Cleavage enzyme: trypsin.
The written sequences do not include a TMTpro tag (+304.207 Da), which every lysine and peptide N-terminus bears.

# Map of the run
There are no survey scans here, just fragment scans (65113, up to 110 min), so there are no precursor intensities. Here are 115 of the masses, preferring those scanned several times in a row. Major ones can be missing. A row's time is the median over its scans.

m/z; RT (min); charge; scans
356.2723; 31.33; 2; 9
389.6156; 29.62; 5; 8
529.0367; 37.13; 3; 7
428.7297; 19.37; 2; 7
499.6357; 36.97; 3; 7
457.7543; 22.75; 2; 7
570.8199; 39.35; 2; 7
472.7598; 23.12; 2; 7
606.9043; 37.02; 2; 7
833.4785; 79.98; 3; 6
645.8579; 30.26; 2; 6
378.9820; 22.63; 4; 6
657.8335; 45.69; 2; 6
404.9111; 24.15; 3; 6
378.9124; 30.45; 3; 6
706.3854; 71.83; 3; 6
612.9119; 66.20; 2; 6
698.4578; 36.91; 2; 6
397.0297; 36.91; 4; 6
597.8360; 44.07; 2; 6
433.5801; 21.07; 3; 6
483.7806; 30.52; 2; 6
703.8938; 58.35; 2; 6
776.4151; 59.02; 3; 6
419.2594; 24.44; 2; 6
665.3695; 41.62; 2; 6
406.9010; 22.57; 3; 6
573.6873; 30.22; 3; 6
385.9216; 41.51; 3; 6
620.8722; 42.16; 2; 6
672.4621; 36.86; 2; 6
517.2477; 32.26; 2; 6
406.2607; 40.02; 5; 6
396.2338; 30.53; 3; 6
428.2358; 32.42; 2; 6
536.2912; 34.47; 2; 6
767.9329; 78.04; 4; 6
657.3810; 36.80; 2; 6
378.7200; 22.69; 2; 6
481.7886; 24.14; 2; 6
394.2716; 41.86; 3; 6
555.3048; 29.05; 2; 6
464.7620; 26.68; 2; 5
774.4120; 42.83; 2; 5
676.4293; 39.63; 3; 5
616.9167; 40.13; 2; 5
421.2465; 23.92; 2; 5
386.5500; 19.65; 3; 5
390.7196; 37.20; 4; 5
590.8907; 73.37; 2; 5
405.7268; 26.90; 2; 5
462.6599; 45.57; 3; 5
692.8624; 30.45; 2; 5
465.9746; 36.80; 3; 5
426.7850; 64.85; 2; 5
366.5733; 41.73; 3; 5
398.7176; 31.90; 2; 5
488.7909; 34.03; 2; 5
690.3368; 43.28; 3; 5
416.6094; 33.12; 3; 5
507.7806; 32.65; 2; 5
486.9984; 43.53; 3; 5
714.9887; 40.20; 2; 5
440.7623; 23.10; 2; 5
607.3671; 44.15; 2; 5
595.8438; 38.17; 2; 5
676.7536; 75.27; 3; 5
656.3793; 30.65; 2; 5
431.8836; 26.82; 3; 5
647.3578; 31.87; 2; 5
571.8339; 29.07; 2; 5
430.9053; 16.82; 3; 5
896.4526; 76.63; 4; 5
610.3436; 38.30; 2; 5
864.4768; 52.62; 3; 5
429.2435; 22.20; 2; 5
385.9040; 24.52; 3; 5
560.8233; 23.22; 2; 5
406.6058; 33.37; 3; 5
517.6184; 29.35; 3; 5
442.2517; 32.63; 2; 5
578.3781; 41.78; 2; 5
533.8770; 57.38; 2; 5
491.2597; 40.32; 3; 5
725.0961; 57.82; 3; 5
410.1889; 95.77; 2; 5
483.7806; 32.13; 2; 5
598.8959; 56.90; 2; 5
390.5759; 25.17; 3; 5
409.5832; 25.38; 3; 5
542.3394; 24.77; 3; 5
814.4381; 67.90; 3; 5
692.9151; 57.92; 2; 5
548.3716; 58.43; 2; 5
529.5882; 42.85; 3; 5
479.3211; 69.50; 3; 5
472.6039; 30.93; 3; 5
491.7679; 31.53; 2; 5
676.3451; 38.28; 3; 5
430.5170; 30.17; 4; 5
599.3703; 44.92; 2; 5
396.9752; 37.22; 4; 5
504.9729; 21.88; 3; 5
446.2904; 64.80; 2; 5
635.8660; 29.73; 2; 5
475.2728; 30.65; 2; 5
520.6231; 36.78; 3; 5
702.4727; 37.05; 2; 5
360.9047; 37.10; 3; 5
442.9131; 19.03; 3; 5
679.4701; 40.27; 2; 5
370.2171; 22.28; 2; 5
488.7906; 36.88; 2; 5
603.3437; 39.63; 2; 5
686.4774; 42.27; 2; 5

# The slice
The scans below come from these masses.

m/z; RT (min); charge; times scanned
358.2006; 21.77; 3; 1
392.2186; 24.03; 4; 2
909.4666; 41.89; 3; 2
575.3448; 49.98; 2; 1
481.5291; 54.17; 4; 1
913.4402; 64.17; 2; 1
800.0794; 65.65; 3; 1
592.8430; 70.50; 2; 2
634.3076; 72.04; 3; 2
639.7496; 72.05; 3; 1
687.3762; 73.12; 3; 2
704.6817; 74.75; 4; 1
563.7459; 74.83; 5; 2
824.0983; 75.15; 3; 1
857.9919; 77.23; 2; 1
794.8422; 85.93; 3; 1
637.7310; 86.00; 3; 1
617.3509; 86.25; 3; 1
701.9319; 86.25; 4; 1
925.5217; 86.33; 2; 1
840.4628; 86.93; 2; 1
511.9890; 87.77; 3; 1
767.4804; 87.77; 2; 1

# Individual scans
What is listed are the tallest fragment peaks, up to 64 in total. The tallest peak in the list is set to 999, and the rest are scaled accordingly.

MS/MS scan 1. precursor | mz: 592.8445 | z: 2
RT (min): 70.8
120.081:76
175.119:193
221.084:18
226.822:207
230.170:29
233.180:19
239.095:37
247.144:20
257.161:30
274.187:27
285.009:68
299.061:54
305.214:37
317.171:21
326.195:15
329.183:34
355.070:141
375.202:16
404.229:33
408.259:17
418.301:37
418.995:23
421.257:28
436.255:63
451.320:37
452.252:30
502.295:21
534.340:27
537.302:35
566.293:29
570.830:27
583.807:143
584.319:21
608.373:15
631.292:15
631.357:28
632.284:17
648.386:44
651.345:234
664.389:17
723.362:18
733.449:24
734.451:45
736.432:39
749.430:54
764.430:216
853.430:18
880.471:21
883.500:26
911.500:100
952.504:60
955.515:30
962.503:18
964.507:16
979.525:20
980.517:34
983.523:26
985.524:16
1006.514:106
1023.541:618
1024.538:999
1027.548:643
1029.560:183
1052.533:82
Proposed sequence: MTNLFVR (99%)
Matched peaks: 651.35 (b3), 764.43 (b4), 175.12 (y1), 911.50 (b5), 120.08 (imm. F), 436.26 (b1), 749.43 (y6), 648.39 (y5), 736.43 (a4), 305.21 (intact tag), 537.30 (b2), 329.18 (int(TNL)), 404.23 (y3-NH3), 257.16 (y2-NH3), 631.36 (y5-NH3), 421.26 (y3), 534.34 (y4), 274.19 (y2), 883.50 (a5), 408.26 (a1), 375.20 (int(NLF))

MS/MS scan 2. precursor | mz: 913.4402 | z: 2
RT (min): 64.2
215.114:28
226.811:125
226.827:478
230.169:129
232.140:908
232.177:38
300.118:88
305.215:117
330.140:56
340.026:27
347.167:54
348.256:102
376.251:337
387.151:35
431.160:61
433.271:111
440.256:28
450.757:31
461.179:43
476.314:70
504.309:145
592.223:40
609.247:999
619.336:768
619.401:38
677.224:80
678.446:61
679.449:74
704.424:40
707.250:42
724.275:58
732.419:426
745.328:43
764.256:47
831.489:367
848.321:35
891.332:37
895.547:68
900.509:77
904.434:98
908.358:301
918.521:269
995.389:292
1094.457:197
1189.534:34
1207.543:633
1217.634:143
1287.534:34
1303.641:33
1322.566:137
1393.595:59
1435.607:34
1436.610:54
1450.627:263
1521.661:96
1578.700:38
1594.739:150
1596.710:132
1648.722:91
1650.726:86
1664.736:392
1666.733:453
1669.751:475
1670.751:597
Proposed sequence: AGADIVSPSDMMDGR (99%)
Matched peaks: 609.25 (y5), 232.14 (y2), 619.34 (b4), 1207.54 (y11), 732.42 (b5), 831.49 (b6), 376.25 (b1), 908.36 (y8), 995.39 (y9), 918.52 (b7), 1450.63 (y14), 1094.46 (y10), 1594.74 (b13), 504.31 (b3), 1217.63 (b10), 1322.57 (y12), 305.22 (intact tag), 433.27 (b2), 348.26 (a1), 904.43 (precursor-H2O^2), 300.12 (int(PSD)), 677.22 (int(PSDMMD)), 900.51 (b7-H2O), 476.31 (a3), 431.16 (int(PSDM)), 1393.60 (y13), 724.28 (y6), 330.14 (y3-NH3), 347.17 (y3), 461.18 (y4-NH3), 707.25 (y6-NH3), 592.22 (y5-NH3), 704.42 (a5), 891.33 (y8-NH3), 387.15 (int(SPSD)), 1189.53 (y11-H2O), 215.11 (y2-NH3)

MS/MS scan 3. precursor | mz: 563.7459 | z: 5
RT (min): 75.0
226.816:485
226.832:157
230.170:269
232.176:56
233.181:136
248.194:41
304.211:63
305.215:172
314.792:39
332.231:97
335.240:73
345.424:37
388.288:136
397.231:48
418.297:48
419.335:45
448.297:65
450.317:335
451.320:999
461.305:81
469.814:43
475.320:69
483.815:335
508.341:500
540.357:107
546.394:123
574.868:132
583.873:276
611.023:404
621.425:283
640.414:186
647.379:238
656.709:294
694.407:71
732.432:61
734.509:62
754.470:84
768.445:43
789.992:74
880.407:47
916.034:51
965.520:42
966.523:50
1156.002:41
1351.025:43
Proposed sequence: KGTAISLVEAHDHLLLGK (99%)
Matched peaks: 451.32 (y1), 508.34 (y2), 611.02 (b12^3), 483.82 (b4^2), 656.71 (b13^3), 621.43 (y3), 583.87 (b6^2), 640.41 (b7^2), 305.22 (intact tag), 574.87 (b6-H2O^2), 540.36 (b5^2), 754.47 (b9^2), 789.99 (b10^2), 694.41 (b14^3), 448.30 (b3^2), 734.51 (y4), 916.03 (b12^2), 768.45 (y11^2)

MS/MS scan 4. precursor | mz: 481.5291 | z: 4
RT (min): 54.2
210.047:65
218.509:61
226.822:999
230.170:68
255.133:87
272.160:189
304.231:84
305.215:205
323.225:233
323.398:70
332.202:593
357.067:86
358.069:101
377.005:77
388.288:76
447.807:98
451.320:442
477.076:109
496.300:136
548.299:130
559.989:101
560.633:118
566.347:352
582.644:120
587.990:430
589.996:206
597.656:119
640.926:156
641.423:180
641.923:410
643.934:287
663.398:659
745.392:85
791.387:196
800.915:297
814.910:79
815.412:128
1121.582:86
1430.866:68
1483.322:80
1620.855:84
Proposed sequence: not identified

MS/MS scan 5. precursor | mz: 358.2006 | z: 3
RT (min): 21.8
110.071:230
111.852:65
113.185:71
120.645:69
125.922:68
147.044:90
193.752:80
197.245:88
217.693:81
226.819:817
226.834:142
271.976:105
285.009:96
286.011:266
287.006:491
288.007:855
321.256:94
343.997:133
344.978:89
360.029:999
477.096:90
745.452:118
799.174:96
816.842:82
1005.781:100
Proposed sequence: no confident match

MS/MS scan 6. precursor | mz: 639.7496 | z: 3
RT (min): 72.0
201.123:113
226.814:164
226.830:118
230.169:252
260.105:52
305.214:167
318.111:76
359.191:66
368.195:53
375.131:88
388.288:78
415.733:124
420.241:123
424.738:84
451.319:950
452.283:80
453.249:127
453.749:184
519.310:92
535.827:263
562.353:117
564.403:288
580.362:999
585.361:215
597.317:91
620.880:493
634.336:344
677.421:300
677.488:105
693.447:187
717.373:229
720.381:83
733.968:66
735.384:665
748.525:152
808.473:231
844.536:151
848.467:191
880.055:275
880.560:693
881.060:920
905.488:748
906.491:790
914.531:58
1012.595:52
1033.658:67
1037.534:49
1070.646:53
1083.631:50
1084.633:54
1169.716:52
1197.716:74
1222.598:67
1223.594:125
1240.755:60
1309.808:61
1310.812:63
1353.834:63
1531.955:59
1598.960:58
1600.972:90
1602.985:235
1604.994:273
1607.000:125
Proposed sequence: FKGEVAILK (99%)
Matched peaks: 451.32 (y1), 620.88 (b6^2), 677.42 (b7^2), 564.40 (y2), 535.83 (b4^2), 585.36 (b5^2), 305.21 (intact tag), 748.53 (y4), 677.49 (y3), 452.28 (b1), 1033.66 (y7), 733.97 (b8^2), 1353.83 (b7), 1240.76 (b6), 1070.65 (b4), 1169.72 (b5)
Apparently also in the isolation window: DVDTLGMADIEK, 3+, precursor 639.02. Ions: 519.31 (b2), 580.36 (y2), 634.34 (b3), 693.45 (y3), 735.38 (b4), 808.47 (y4), 848.47 (b5), 905.49 (b6), 1222.60 (b9)

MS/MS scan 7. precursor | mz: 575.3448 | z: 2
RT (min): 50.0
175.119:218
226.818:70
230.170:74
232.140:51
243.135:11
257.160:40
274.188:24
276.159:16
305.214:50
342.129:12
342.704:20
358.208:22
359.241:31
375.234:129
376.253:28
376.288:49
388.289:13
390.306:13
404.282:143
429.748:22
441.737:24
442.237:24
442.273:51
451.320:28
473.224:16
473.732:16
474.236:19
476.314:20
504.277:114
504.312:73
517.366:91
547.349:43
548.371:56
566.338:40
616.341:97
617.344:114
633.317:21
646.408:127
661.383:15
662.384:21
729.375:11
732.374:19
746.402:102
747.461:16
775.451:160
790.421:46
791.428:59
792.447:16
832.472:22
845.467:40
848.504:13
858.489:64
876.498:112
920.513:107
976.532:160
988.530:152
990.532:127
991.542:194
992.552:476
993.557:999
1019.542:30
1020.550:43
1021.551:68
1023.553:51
Proposed sequence: VIEQ[+0.9840]TVR (99%)
Matched peaks: 175.12 (y1), 775.45 (b4), 404.28 (b1), 375.23 (y3), 646.41 (b3), 504.28 (y4), 876.50 (b5), 746.40 (y6), 517.37 (b2), 858.49 (b5-H2O), 305.21 (intact tag), 376.29 (a1), 566.34 (precursor-H2O^2), 257.16 (y2-NH3), 274.19 (y2), 358.21 (y3-NH3), 633.32 (y5), 473.22 (int(IEQ[+0.9840]T)), 747.46 (a4), 848.50 (a5), 729.38 (y6-NH3)

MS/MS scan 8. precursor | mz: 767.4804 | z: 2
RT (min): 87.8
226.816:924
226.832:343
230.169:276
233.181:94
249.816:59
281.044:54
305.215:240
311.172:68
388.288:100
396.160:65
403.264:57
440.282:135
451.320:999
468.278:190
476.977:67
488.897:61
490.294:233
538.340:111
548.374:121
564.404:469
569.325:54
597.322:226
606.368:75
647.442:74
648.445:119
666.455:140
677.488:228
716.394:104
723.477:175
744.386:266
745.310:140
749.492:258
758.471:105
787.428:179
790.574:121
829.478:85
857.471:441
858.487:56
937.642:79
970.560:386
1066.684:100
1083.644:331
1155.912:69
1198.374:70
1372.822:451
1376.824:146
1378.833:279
Proposed sequence: YEFLLLK (99%)
Matched peaks: 451.32 (y1), 564.40 (y2), 857.47 (b4), 970.56 (b5), 1083.64 (b6), 744.39 (b3), 305.22 (intact tag), 677.49 (y3), 597.32 (b2), 468.28 (b1), 440.28 (a1), 790.57 (y4), 758.47 (precursor-H2O^2), 716.39 (a3), 1066.68 (y6), 829.48 (a4), 937.64 (y5), 569.33 (a2)

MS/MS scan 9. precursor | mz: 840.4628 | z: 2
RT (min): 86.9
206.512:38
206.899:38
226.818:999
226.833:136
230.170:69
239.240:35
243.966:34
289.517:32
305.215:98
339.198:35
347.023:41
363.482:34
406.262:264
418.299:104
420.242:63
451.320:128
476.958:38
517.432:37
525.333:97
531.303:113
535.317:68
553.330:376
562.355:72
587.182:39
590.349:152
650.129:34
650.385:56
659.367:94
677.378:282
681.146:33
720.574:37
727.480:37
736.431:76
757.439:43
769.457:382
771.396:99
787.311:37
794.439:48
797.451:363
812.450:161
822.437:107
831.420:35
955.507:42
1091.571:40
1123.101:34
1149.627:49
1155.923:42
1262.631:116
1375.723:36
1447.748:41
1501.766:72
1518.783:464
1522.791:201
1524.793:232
Proposed sequence: LGNFINGELWGR (90%)
Matched peaks: 1262.63 (y11), 531.30 (y4), 418.30 (b1), 305.22 (intact tag), 736.43 (b4), 1149.63 (b8), 1091.57 (y9), 831.42 (y7)

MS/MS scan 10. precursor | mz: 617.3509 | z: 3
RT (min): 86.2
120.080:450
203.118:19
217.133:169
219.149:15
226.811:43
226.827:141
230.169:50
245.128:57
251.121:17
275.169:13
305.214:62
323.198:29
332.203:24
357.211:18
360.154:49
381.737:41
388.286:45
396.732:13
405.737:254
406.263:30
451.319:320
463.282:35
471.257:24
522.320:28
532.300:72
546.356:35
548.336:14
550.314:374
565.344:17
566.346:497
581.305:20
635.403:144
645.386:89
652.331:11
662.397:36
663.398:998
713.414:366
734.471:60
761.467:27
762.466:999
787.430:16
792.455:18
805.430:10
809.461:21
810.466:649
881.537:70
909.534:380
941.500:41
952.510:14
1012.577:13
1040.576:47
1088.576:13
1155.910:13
Proposed sequence: TGSIVFMPFDK (99%)
Matched peaks: 762.47 (b5), 663.40 (b4), 810.47 (y4), 566.35 (y2), 120.08 (imm. F), 909.53 (b6), 550.31 (b3), 713.41 (y3), 451.32 (y1), 405.74 (y4^2), 217.13 (int(PF-CO)), 635.40 (a4), 645.39 (b4-H2O), 532.30 (b3-H2O), 881.54 (a6), 305.21 (intact tag), 734.47 (a5), 245.13 (int(PF)), 360.15 (int(PFD)), 1040.58 (b7), 941.50 (y5), 463.28 (b2), 406.26 (b1), 522.32 (a3), 471.26 (y5^2), 357.21 (y3^2), 792.46 (y4-H2O), 548.34 (y2-H2O), 396.73 (y4-H2O^2), 1012.58 (a7), 1088.58 (y6)

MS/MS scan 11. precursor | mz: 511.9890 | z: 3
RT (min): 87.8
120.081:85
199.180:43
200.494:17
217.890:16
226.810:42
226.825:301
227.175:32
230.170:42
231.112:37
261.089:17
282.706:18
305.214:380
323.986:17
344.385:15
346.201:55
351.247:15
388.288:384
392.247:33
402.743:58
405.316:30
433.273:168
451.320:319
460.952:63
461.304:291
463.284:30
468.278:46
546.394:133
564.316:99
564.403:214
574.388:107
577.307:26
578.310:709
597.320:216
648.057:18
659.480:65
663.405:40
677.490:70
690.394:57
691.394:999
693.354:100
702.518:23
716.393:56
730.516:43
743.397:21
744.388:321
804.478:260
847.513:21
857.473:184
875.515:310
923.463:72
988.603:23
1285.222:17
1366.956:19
The same neutral mass as scan 8, at another charge and at about the same time. Recurring here: scan 8's b1, b2, b3, b4, y1, y2 and y3.
Proposed sequence: YEFLLLK (99%)
Matched peaks: 305.21 (intact tag), 744.39 (b3), 451.32 (y1), 597.32 (b2), 564.40 (y2), 857.47 (b4), 546.39 (y2-H2O), 120.08 (imm. F), 677.49 (y3), 659.48 (y3-H2O), 716.39 (a3), 468.28 (b1), 282.71 (y2^2)

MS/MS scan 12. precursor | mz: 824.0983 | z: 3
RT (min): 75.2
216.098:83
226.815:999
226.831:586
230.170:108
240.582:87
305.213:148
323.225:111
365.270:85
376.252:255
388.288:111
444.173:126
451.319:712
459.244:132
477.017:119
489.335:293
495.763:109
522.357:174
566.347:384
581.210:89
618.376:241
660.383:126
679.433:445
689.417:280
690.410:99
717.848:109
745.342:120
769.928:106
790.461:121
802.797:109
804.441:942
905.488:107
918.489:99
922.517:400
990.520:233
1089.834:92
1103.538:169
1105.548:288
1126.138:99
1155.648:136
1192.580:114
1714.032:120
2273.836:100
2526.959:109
Proposed sequence: ALEADWDSQNINELDK at M+1 (99%)
Matched peaks: 804.44 (b5), 451.32 (y1), 679.43 (y3), 922.52 (y5), 566.35 (y2), 489.34 (b2), 1105.55 (b7), 689.42 (b4), 376.25 (b1), 618.38 (b3), 990.52 (b6), 305.21 (intact tag), 790.46 (y4-H2O), 1192.58 (b8), 905.49 (y5-NH3), 216.10 (int(SQ))

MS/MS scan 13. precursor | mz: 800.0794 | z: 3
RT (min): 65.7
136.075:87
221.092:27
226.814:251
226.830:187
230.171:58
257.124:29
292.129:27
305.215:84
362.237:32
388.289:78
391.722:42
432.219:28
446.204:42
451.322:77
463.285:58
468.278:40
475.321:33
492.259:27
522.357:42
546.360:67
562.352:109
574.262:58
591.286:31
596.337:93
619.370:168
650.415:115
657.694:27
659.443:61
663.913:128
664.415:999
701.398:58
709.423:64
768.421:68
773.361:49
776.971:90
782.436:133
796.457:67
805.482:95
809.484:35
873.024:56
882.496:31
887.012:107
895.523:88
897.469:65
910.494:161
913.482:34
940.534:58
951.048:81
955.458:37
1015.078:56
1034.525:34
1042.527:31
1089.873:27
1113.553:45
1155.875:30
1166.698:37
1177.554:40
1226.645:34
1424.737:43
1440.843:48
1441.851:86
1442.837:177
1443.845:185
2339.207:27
Proposed sequence: SAVGYQPTLAEEM[+15.9949]GVLQER (90%)
Matched peaks: 619.37 (b4), 910.49 (b6), 782.44 (b5), 562.35 (b3), 136.08 (imm. Y), 305.22 (intact tag), 463.29 (b2), 701.40 (y6), 1113.55 (y10-CH4SO), 1424.74 (y13-CH4SO), 1177.55 (y10), 882.50 (a6), 432.22 (y3)

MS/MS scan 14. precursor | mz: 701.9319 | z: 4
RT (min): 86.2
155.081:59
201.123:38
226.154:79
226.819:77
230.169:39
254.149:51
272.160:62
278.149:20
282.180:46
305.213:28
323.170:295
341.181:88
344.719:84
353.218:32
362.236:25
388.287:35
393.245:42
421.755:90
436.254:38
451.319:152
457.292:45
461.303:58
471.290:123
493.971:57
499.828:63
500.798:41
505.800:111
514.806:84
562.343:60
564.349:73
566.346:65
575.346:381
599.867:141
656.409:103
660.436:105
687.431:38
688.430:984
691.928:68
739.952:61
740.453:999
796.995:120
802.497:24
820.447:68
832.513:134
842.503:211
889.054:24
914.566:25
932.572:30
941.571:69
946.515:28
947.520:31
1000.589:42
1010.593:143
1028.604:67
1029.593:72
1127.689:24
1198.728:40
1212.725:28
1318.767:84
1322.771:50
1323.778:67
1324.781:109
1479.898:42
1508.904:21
Proposed sequence: GVNLPGVSIALPALAEKDK (99%)
Matched peaks: 740.45 (y8^2), 688.43 (b4), 575.35 (b3), 842.50 (b6), 451.32 (y1), 1010.59 (b8-H2O), 599.87 (y5^2), 832.51 (y10^2), 797.00 (y9^2), 660.44 (a4), 656.41 (y6^2), 341.18 (int(PGVS)), 564.35 (y4^2), 941.57 (b7), 691.93 (y7^2), 1028.60 (b8), 566.35 (y2), 499.83 (y3^2), 272.16 (int(SIA)), 155.08 (int(PG)), 461.30 (b2), 493.97 (y8^3), 254.15 (int(PGV)), 282.18 (int(ALP)), 1479.90 (y8), 1198.73 (y5), 201.12 (int(SI)), 353.22 (int(ALPA)), 932.57 (y12^2), 305.21 (intact tag), 1212.73 (b10), 362.24 (b1), 914.57 (int(PALAEK)), 889.05 (y11^2), 1127.69 (y4)

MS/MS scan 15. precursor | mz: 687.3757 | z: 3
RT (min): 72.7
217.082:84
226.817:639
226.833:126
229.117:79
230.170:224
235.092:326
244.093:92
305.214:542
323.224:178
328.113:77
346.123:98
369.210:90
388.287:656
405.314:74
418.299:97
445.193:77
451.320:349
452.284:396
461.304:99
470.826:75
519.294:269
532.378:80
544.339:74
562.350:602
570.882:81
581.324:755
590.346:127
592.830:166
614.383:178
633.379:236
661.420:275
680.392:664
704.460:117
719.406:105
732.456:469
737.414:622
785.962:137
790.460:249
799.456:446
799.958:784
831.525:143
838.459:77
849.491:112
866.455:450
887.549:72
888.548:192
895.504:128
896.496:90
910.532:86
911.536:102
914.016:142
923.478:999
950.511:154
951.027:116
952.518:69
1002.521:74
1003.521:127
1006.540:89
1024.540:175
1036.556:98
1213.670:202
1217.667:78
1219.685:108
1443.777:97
Proposed sequence: FEVGEGIEKVETD (99%)
Matched peaks: 923.48 (b6), 799.96 (b9^2 iso1), 581.32 (b2), 680.39 (b3), 737.41 (b4), 305.21 (intact tag), 732.46 (int(GIEK)), 866.46 (b5), 799.46 (b9^2), 452.28 (b1), 235.09 (y2), 661.42 (int(EKV)), 790.46 (int(EKVE)), 1024.54 (y6), 895.50 (y5), 719.41 (b4-H2O), 1036.56 (b7), 346.12 (y3-H2O), 244.09 (int(GEG)), 1006.54 (y6-H2O), 217.08 (y2-H2O), 445.19 (y4-H2O), 838.46 (a5)

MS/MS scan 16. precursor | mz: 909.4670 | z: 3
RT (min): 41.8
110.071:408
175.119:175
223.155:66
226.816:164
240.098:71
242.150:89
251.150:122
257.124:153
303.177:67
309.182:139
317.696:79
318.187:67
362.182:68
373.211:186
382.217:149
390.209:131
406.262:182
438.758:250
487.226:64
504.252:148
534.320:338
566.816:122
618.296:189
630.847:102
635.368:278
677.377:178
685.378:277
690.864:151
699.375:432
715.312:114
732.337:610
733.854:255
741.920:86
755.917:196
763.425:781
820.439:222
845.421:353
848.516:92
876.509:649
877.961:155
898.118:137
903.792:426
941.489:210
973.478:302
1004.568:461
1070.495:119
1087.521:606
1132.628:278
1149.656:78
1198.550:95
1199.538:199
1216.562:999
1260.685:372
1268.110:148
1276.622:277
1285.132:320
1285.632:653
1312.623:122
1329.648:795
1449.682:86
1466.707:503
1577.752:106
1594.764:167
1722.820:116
Proposed sequence: TQTQLQQQHLENQINNNSQR (99%)
Matched peaks: 1216.56 (y10), 1329.65 (y11), 763.43 (b4), 876.51 (b5), 732.34 (y6), 1087.52 (y9), 1466.71 (y12), 1004.57 (b6), 699.38 (b9^2), 903.79 (precursor-NH3^3), 110.07 (imm. H), 1260.69 (b8), 845.42 (y7), 534.32 (b2), 973.48 (y8), 1132.63 (b7), 635.37 (b3), 733.85 (y12^2), 820.44 (b11^2), 941.49 (b13^2), 1199.54 (y10-NH3), 755.92 (b10^2), 618.30 (y5), 406.26 (b1), 175.12 (y1), 1594.76 (y13), 257.12 (int(QQ)), 690.86 (b9-NH3^2), 504.25 (y4), 390.21 (y3), 251.15 (int(HL)), 1312.62 (y11-NH3), 1070.50 (y9-NH3), 1722.82 (y14), 715.31 (y6-NH3), 1577.75 (y13-NH3), 1198.55 (y10-H2O), 848.52 (a5), 242.15 (int(QL)), 1449.68 (y12-NH3), 303.18 (y2), 223.16 (int(HL-CO)), 487.23 (y4-NH3)

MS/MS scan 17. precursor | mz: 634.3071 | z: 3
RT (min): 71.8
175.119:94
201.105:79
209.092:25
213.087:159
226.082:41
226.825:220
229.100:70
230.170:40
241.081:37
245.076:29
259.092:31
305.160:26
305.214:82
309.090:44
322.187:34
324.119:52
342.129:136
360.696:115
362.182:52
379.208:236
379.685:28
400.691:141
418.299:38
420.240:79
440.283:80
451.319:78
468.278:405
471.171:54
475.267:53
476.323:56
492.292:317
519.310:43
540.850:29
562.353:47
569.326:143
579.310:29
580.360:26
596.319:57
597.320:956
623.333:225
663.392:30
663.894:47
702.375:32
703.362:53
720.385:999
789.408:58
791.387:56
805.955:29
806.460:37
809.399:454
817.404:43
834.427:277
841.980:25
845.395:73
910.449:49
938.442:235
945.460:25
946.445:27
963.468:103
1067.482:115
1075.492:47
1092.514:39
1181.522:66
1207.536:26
Proposed sequence: YEPDEENPMLGFR (99%)
Matched peaks: 720.39 (y6), 597.32 (b2), 809.40 (b4), 468.28 (b1), 492.29 (y4), 834.43 (y7), 379.21 (y3), 938.44 (b5), 623.33 (y5), 213.09 (int(PD)), 569.33 (a2), 342.13 (int(EPD)), 1067.48 (b6), 360.70 (y6^2), 963.47 (y8), 175.12 (y1), 305.21 (intact tag), 440.28 (a1), 201.11 (int(PM-CO)), 229.10 (int(PM)), 1181.52 (b7), 791.39 (b4-H2O), 471.17 (int(EPDE)), 703.36 (y6-NH3), 475.27 (y4-NH3), 362.18 (y3-NH3), 324.12 (int(EPD-H2O)), 910.45 (a5), 1075.49 (y9-NH3), 817.40 (y7-NH3), 1092.51 (y9), 241.08 (int(EE-H2O)), 322.19 (y2), 259.09 (int(EE)), 579.31 (b2-H2O), 245.08 (int(DE)), 946.45 (y8-NH3), 305.16 (y2-NH3), 1207.54 (y10), 945.46 (y8-H2O)

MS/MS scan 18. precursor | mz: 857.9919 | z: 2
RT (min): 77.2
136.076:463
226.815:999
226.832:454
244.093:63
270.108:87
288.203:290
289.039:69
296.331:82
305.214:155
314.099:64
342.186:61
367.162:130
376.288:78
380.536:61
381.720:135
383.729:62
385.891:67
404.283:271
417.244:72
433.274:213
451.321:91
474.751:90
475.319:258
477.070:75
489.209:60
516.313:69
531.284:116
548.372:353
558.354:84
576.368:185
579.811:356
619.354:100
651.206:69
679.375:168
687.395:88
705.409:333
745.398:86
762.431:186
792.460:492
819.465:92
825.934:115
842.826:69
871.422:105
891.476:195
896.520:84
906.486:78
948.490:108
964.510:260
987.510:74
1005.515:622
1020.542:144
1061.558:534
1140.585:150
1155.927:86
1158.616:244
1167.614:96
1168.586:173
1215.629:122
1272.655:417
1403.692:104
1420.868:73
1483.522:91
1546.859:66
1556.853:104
Proposed sequence: QWSLSNFPK (99%)
Matched peaks: 792.46 (y4-NH3), 548.37 (y2), 433.27 (b1), 305.21 (intact tag), 1020.54 (b6), 619.35 (b2), 1167.61 (b7), 819.47 (b4), 451.32 (y1), 896.52 (y5)
Apparently also in the isolation window: VATEGEGGYMGGPPGDLYVEIR, 3+, precursor 857.76. Ions: 288.20 (y2), 417.24 (y3), 475.32 (b2), 516.31 (y4), 576.37 (b3), 679.38 (y5), 705.41 (b4), 762.43 (b5), 891.48 (b6), 964.51 (y8), 1005.52 (b8), 1061.56 (y9), 1158.62 (y10), 1168.59 (b9), 1272.66 (y12), 1403.69 (y13)

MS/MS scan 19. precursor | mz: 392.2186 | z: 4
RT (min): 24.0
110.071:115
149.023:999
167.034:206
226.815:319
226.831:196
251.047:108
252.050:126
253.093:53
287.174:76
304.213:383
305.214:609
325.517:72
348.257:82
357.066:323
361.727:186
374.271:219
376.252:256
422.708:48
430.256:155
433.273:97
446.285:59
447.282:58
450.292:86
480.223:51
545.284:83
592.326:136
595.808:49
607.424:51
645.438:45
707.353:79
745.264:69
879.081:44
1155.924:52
Proposed sequence: ATDDHN[+0.9840]KR (99%)
Matched peaks: 305.21 (intact tag), 304.21 (y2^2), 376.25 (b1), 361.73 (y3^2), 430.26 (y4^2), 592.33 (b3), 110.07 (imm. H), 545.28 (y6^2), 348.26 (a1), 707.35 (b4), 287.17 (y4^3), 325.52 (y5^3), 607.42 (y2), 480.22 (b6^2), 595.81 (y7^2), 422.71 (b5^2)

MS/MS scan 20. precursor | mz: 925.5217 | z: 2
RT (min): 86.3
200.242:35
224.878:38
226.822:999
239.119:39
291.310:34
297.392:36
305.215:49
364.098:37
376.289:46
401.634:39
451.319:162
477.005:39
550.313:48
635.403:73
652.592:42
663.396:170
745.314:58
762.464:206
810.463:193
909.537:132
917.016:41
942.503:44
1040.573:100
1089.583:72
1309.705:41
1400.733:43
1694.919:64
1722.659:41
The same neutral mass as scan 10, at another charge and at about the same time. Recurring here: scan 10's b3, b4, b5, b6, b7, y1 and y4.
Proposed sequence: TGSIVFMPFDK (99%)
Matched peaks: 762.46 (b5), 810.46 (y4), 663.40 (b4), 451.32 (y1), 909.54 (b6), 1040.57 (b7), 635.40 (a4), 305.22 (intact tag), 550.31 (b3)

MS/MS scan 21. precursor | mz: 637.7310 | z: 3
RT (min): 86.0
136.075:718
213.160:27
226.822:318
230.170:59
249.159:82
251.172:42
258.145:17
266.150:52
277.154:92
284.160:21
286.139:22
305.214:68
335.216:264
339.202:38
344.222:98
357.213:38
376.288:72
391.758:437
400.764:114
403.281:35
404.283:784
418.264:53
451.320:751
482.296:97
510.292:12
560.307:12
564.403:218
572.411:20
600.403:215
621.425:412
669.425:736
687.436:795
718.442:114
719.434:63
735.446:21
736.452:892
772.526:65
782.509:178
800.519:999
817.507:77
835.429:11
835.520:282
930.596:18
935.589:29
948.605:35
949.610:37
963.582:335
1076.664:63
Proposed sequence: VPVSIYLVN[+0.9840]GIK (99%)
Matched peaks: 800.52 (b5), 736.45 (y4), 687.44 (b4), 404.28 (b1), 451.32 (y1), 669.43 (b4-H2O), 136.08 (imm. Y), 621.43 (y3), 963.58 (b6), 835.52 (y5), 564.40 (y2), 600.40 (b3), 782.51 (b5-H2O), 718.44 (y4-H2O), 277.15 (int(IY)), 249.16 (int(IY-CO)), 376.29 (a1), 305.21 (intact tag), 772.53 (a5), 1076.66 (b7), 418.26 (y5^2), 266.15 (int(PVS-H2O)), 949.61 (y6 iso1), 948.61 (y6), 935.59 (a6), 213.16 (int(LV)), 286.14 (int(N[+0.9840]GI)), 284.16 (int(PVS)), 572.41 (a3), 560.31 (int(PVSIY))

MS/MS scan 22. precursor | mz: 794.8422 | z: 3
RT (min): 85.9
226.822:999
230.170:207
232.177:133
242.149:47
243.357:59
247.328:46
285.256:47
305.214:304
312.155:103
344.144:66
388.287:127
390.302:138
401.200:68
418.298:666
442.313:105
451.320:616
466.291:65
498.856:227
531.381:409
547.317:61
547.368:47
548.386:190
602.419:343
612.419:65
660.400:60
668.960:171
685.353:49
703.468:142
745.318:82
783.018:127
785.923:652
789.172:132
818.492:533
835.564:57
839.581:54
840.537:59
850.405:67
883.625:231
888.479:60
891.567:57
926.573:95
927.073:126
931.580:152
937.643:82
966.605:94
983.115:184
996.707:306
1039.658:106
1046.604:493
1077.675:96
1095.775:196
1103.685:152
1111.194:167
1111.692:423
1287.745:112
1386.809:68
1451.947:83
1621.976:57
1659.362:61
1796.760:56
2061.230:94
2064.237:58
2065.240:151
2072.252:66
Proposed sequence: LLATDIDLQVLKK (99%)
Matched peaks: 418.30 (b1), 451.32 (y1), 818.49 (b5), 1046.60 (b7), 531.38 (b2), 602.42 (b3), 996.71 (y3), 305.21 (intact tag), 883.63 (y2), 498.86 (y3^2), 1095.78 (y4), 548.39 (y4^2), 983.12 (y12^2), 668.96 (y6^2), 931.58 (b6), 703.47 (b4), 390.30 (a1), 789.17 (precursor-NH3^3), 783.02 (y8^2), 927.07 (y11^2 iso1), 1287.75 (b9), 442.31 (y2^2), 926.57 (y11^2), 966.61 (b12^2), 1451.95 (y7), 401.20 (int(LATD)), 1386.81 (b10), 344.14 (int(DID)), 612.42 (y5^2), 840.54 (y9^2), 242.15 (int(LQ))

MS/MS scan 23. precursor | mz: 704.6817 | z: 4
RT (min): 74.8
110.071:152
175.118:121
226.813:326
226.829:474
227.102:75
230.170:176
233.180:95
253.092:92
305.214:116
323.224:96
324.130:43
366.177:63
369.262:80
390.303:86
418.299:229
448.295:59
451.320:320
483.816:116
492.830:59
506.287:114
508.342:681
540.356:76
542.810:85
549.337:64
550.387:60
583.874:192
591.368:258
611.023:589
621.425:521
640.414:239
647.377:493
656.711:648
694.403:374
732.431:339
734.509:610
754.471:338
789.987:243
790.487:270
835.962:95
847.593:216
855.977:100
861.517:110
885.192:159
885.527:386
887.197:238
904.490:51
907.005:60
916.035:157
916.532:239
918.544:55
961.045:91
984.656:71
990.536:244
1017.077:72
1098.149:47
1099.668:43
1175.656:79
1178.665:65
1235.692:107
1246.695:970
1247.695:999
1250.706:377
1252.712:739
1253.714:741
Proposed sequence: KGTAISLVEAHDHLLLGK at M+1 (99%)
Matched peaks: 508.34 (y2), 656.71 (b13^3), 734.51 (y4), 611.02 (b12^3), 621.43 (y3), 694.40 (b14^3), 754.47 (b9^2), 451.32 (y1), 790.49 (b10^2 iso1), 789.99 (b10^2), 916.53 (y14-NH3^2), 640.41 (b7^2), 847.59 (y5), 583.87 (b6^2), 916.04 (b12^2), 110.07 (imm. H), 305.21 (intact tag), 483.82 (b4^2), 369.26 (b1^2), 540.36 (b5^2), 984.66 (y6), 366.18 (int(DHL)), 448.30 (b3^2), 492.83 (y6^2), 324.13 (int(AHD))

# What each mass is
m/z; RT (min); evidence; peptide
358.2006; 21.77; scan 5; unknown
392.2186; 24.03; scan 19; ATDDHN[+0.9840]KR
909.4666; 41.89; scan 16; TQTQLQQQHLENQINNNSQR
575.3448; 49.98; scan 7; VIEQ[+0.9840]TVR
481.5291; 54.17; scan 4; unknown
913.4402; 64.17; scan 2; AGADIVSPSDMMDGR
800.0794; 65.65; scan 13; SAVGYQPTLAEEM[+15.9949]GVLQER
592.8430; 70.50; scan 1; MTNLFVR
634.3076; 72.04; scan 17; YEPDEENPMLGFR
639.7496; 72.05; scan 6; FKGEVAILK
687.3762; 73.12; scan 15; FEVGEGIEKVETD
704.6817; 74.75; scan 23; KGTAISLVEAHDHLLLGK at M+1
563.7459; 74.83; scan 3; KGTAISLVEAHDHLLLGK
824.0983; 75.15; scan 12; ALEADWDSQNINELDK at M+1
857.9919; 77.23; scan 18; QWSLSNFPK
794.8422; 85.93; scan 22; LLATDIDLQVLKK
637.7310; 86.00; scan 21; VPVSIYLVN[+0.9840]GIK
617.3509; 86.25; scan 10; TGSIVFMPFDK
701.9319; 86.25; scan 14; GVNLPGVSIALPALAEKDK
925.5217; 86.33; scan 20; TGSIVFMPFDK
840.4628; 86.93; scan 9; LGNFINGELWGR
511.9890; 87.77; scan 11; YEFLLLK
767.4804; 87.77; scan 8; YEFLLLK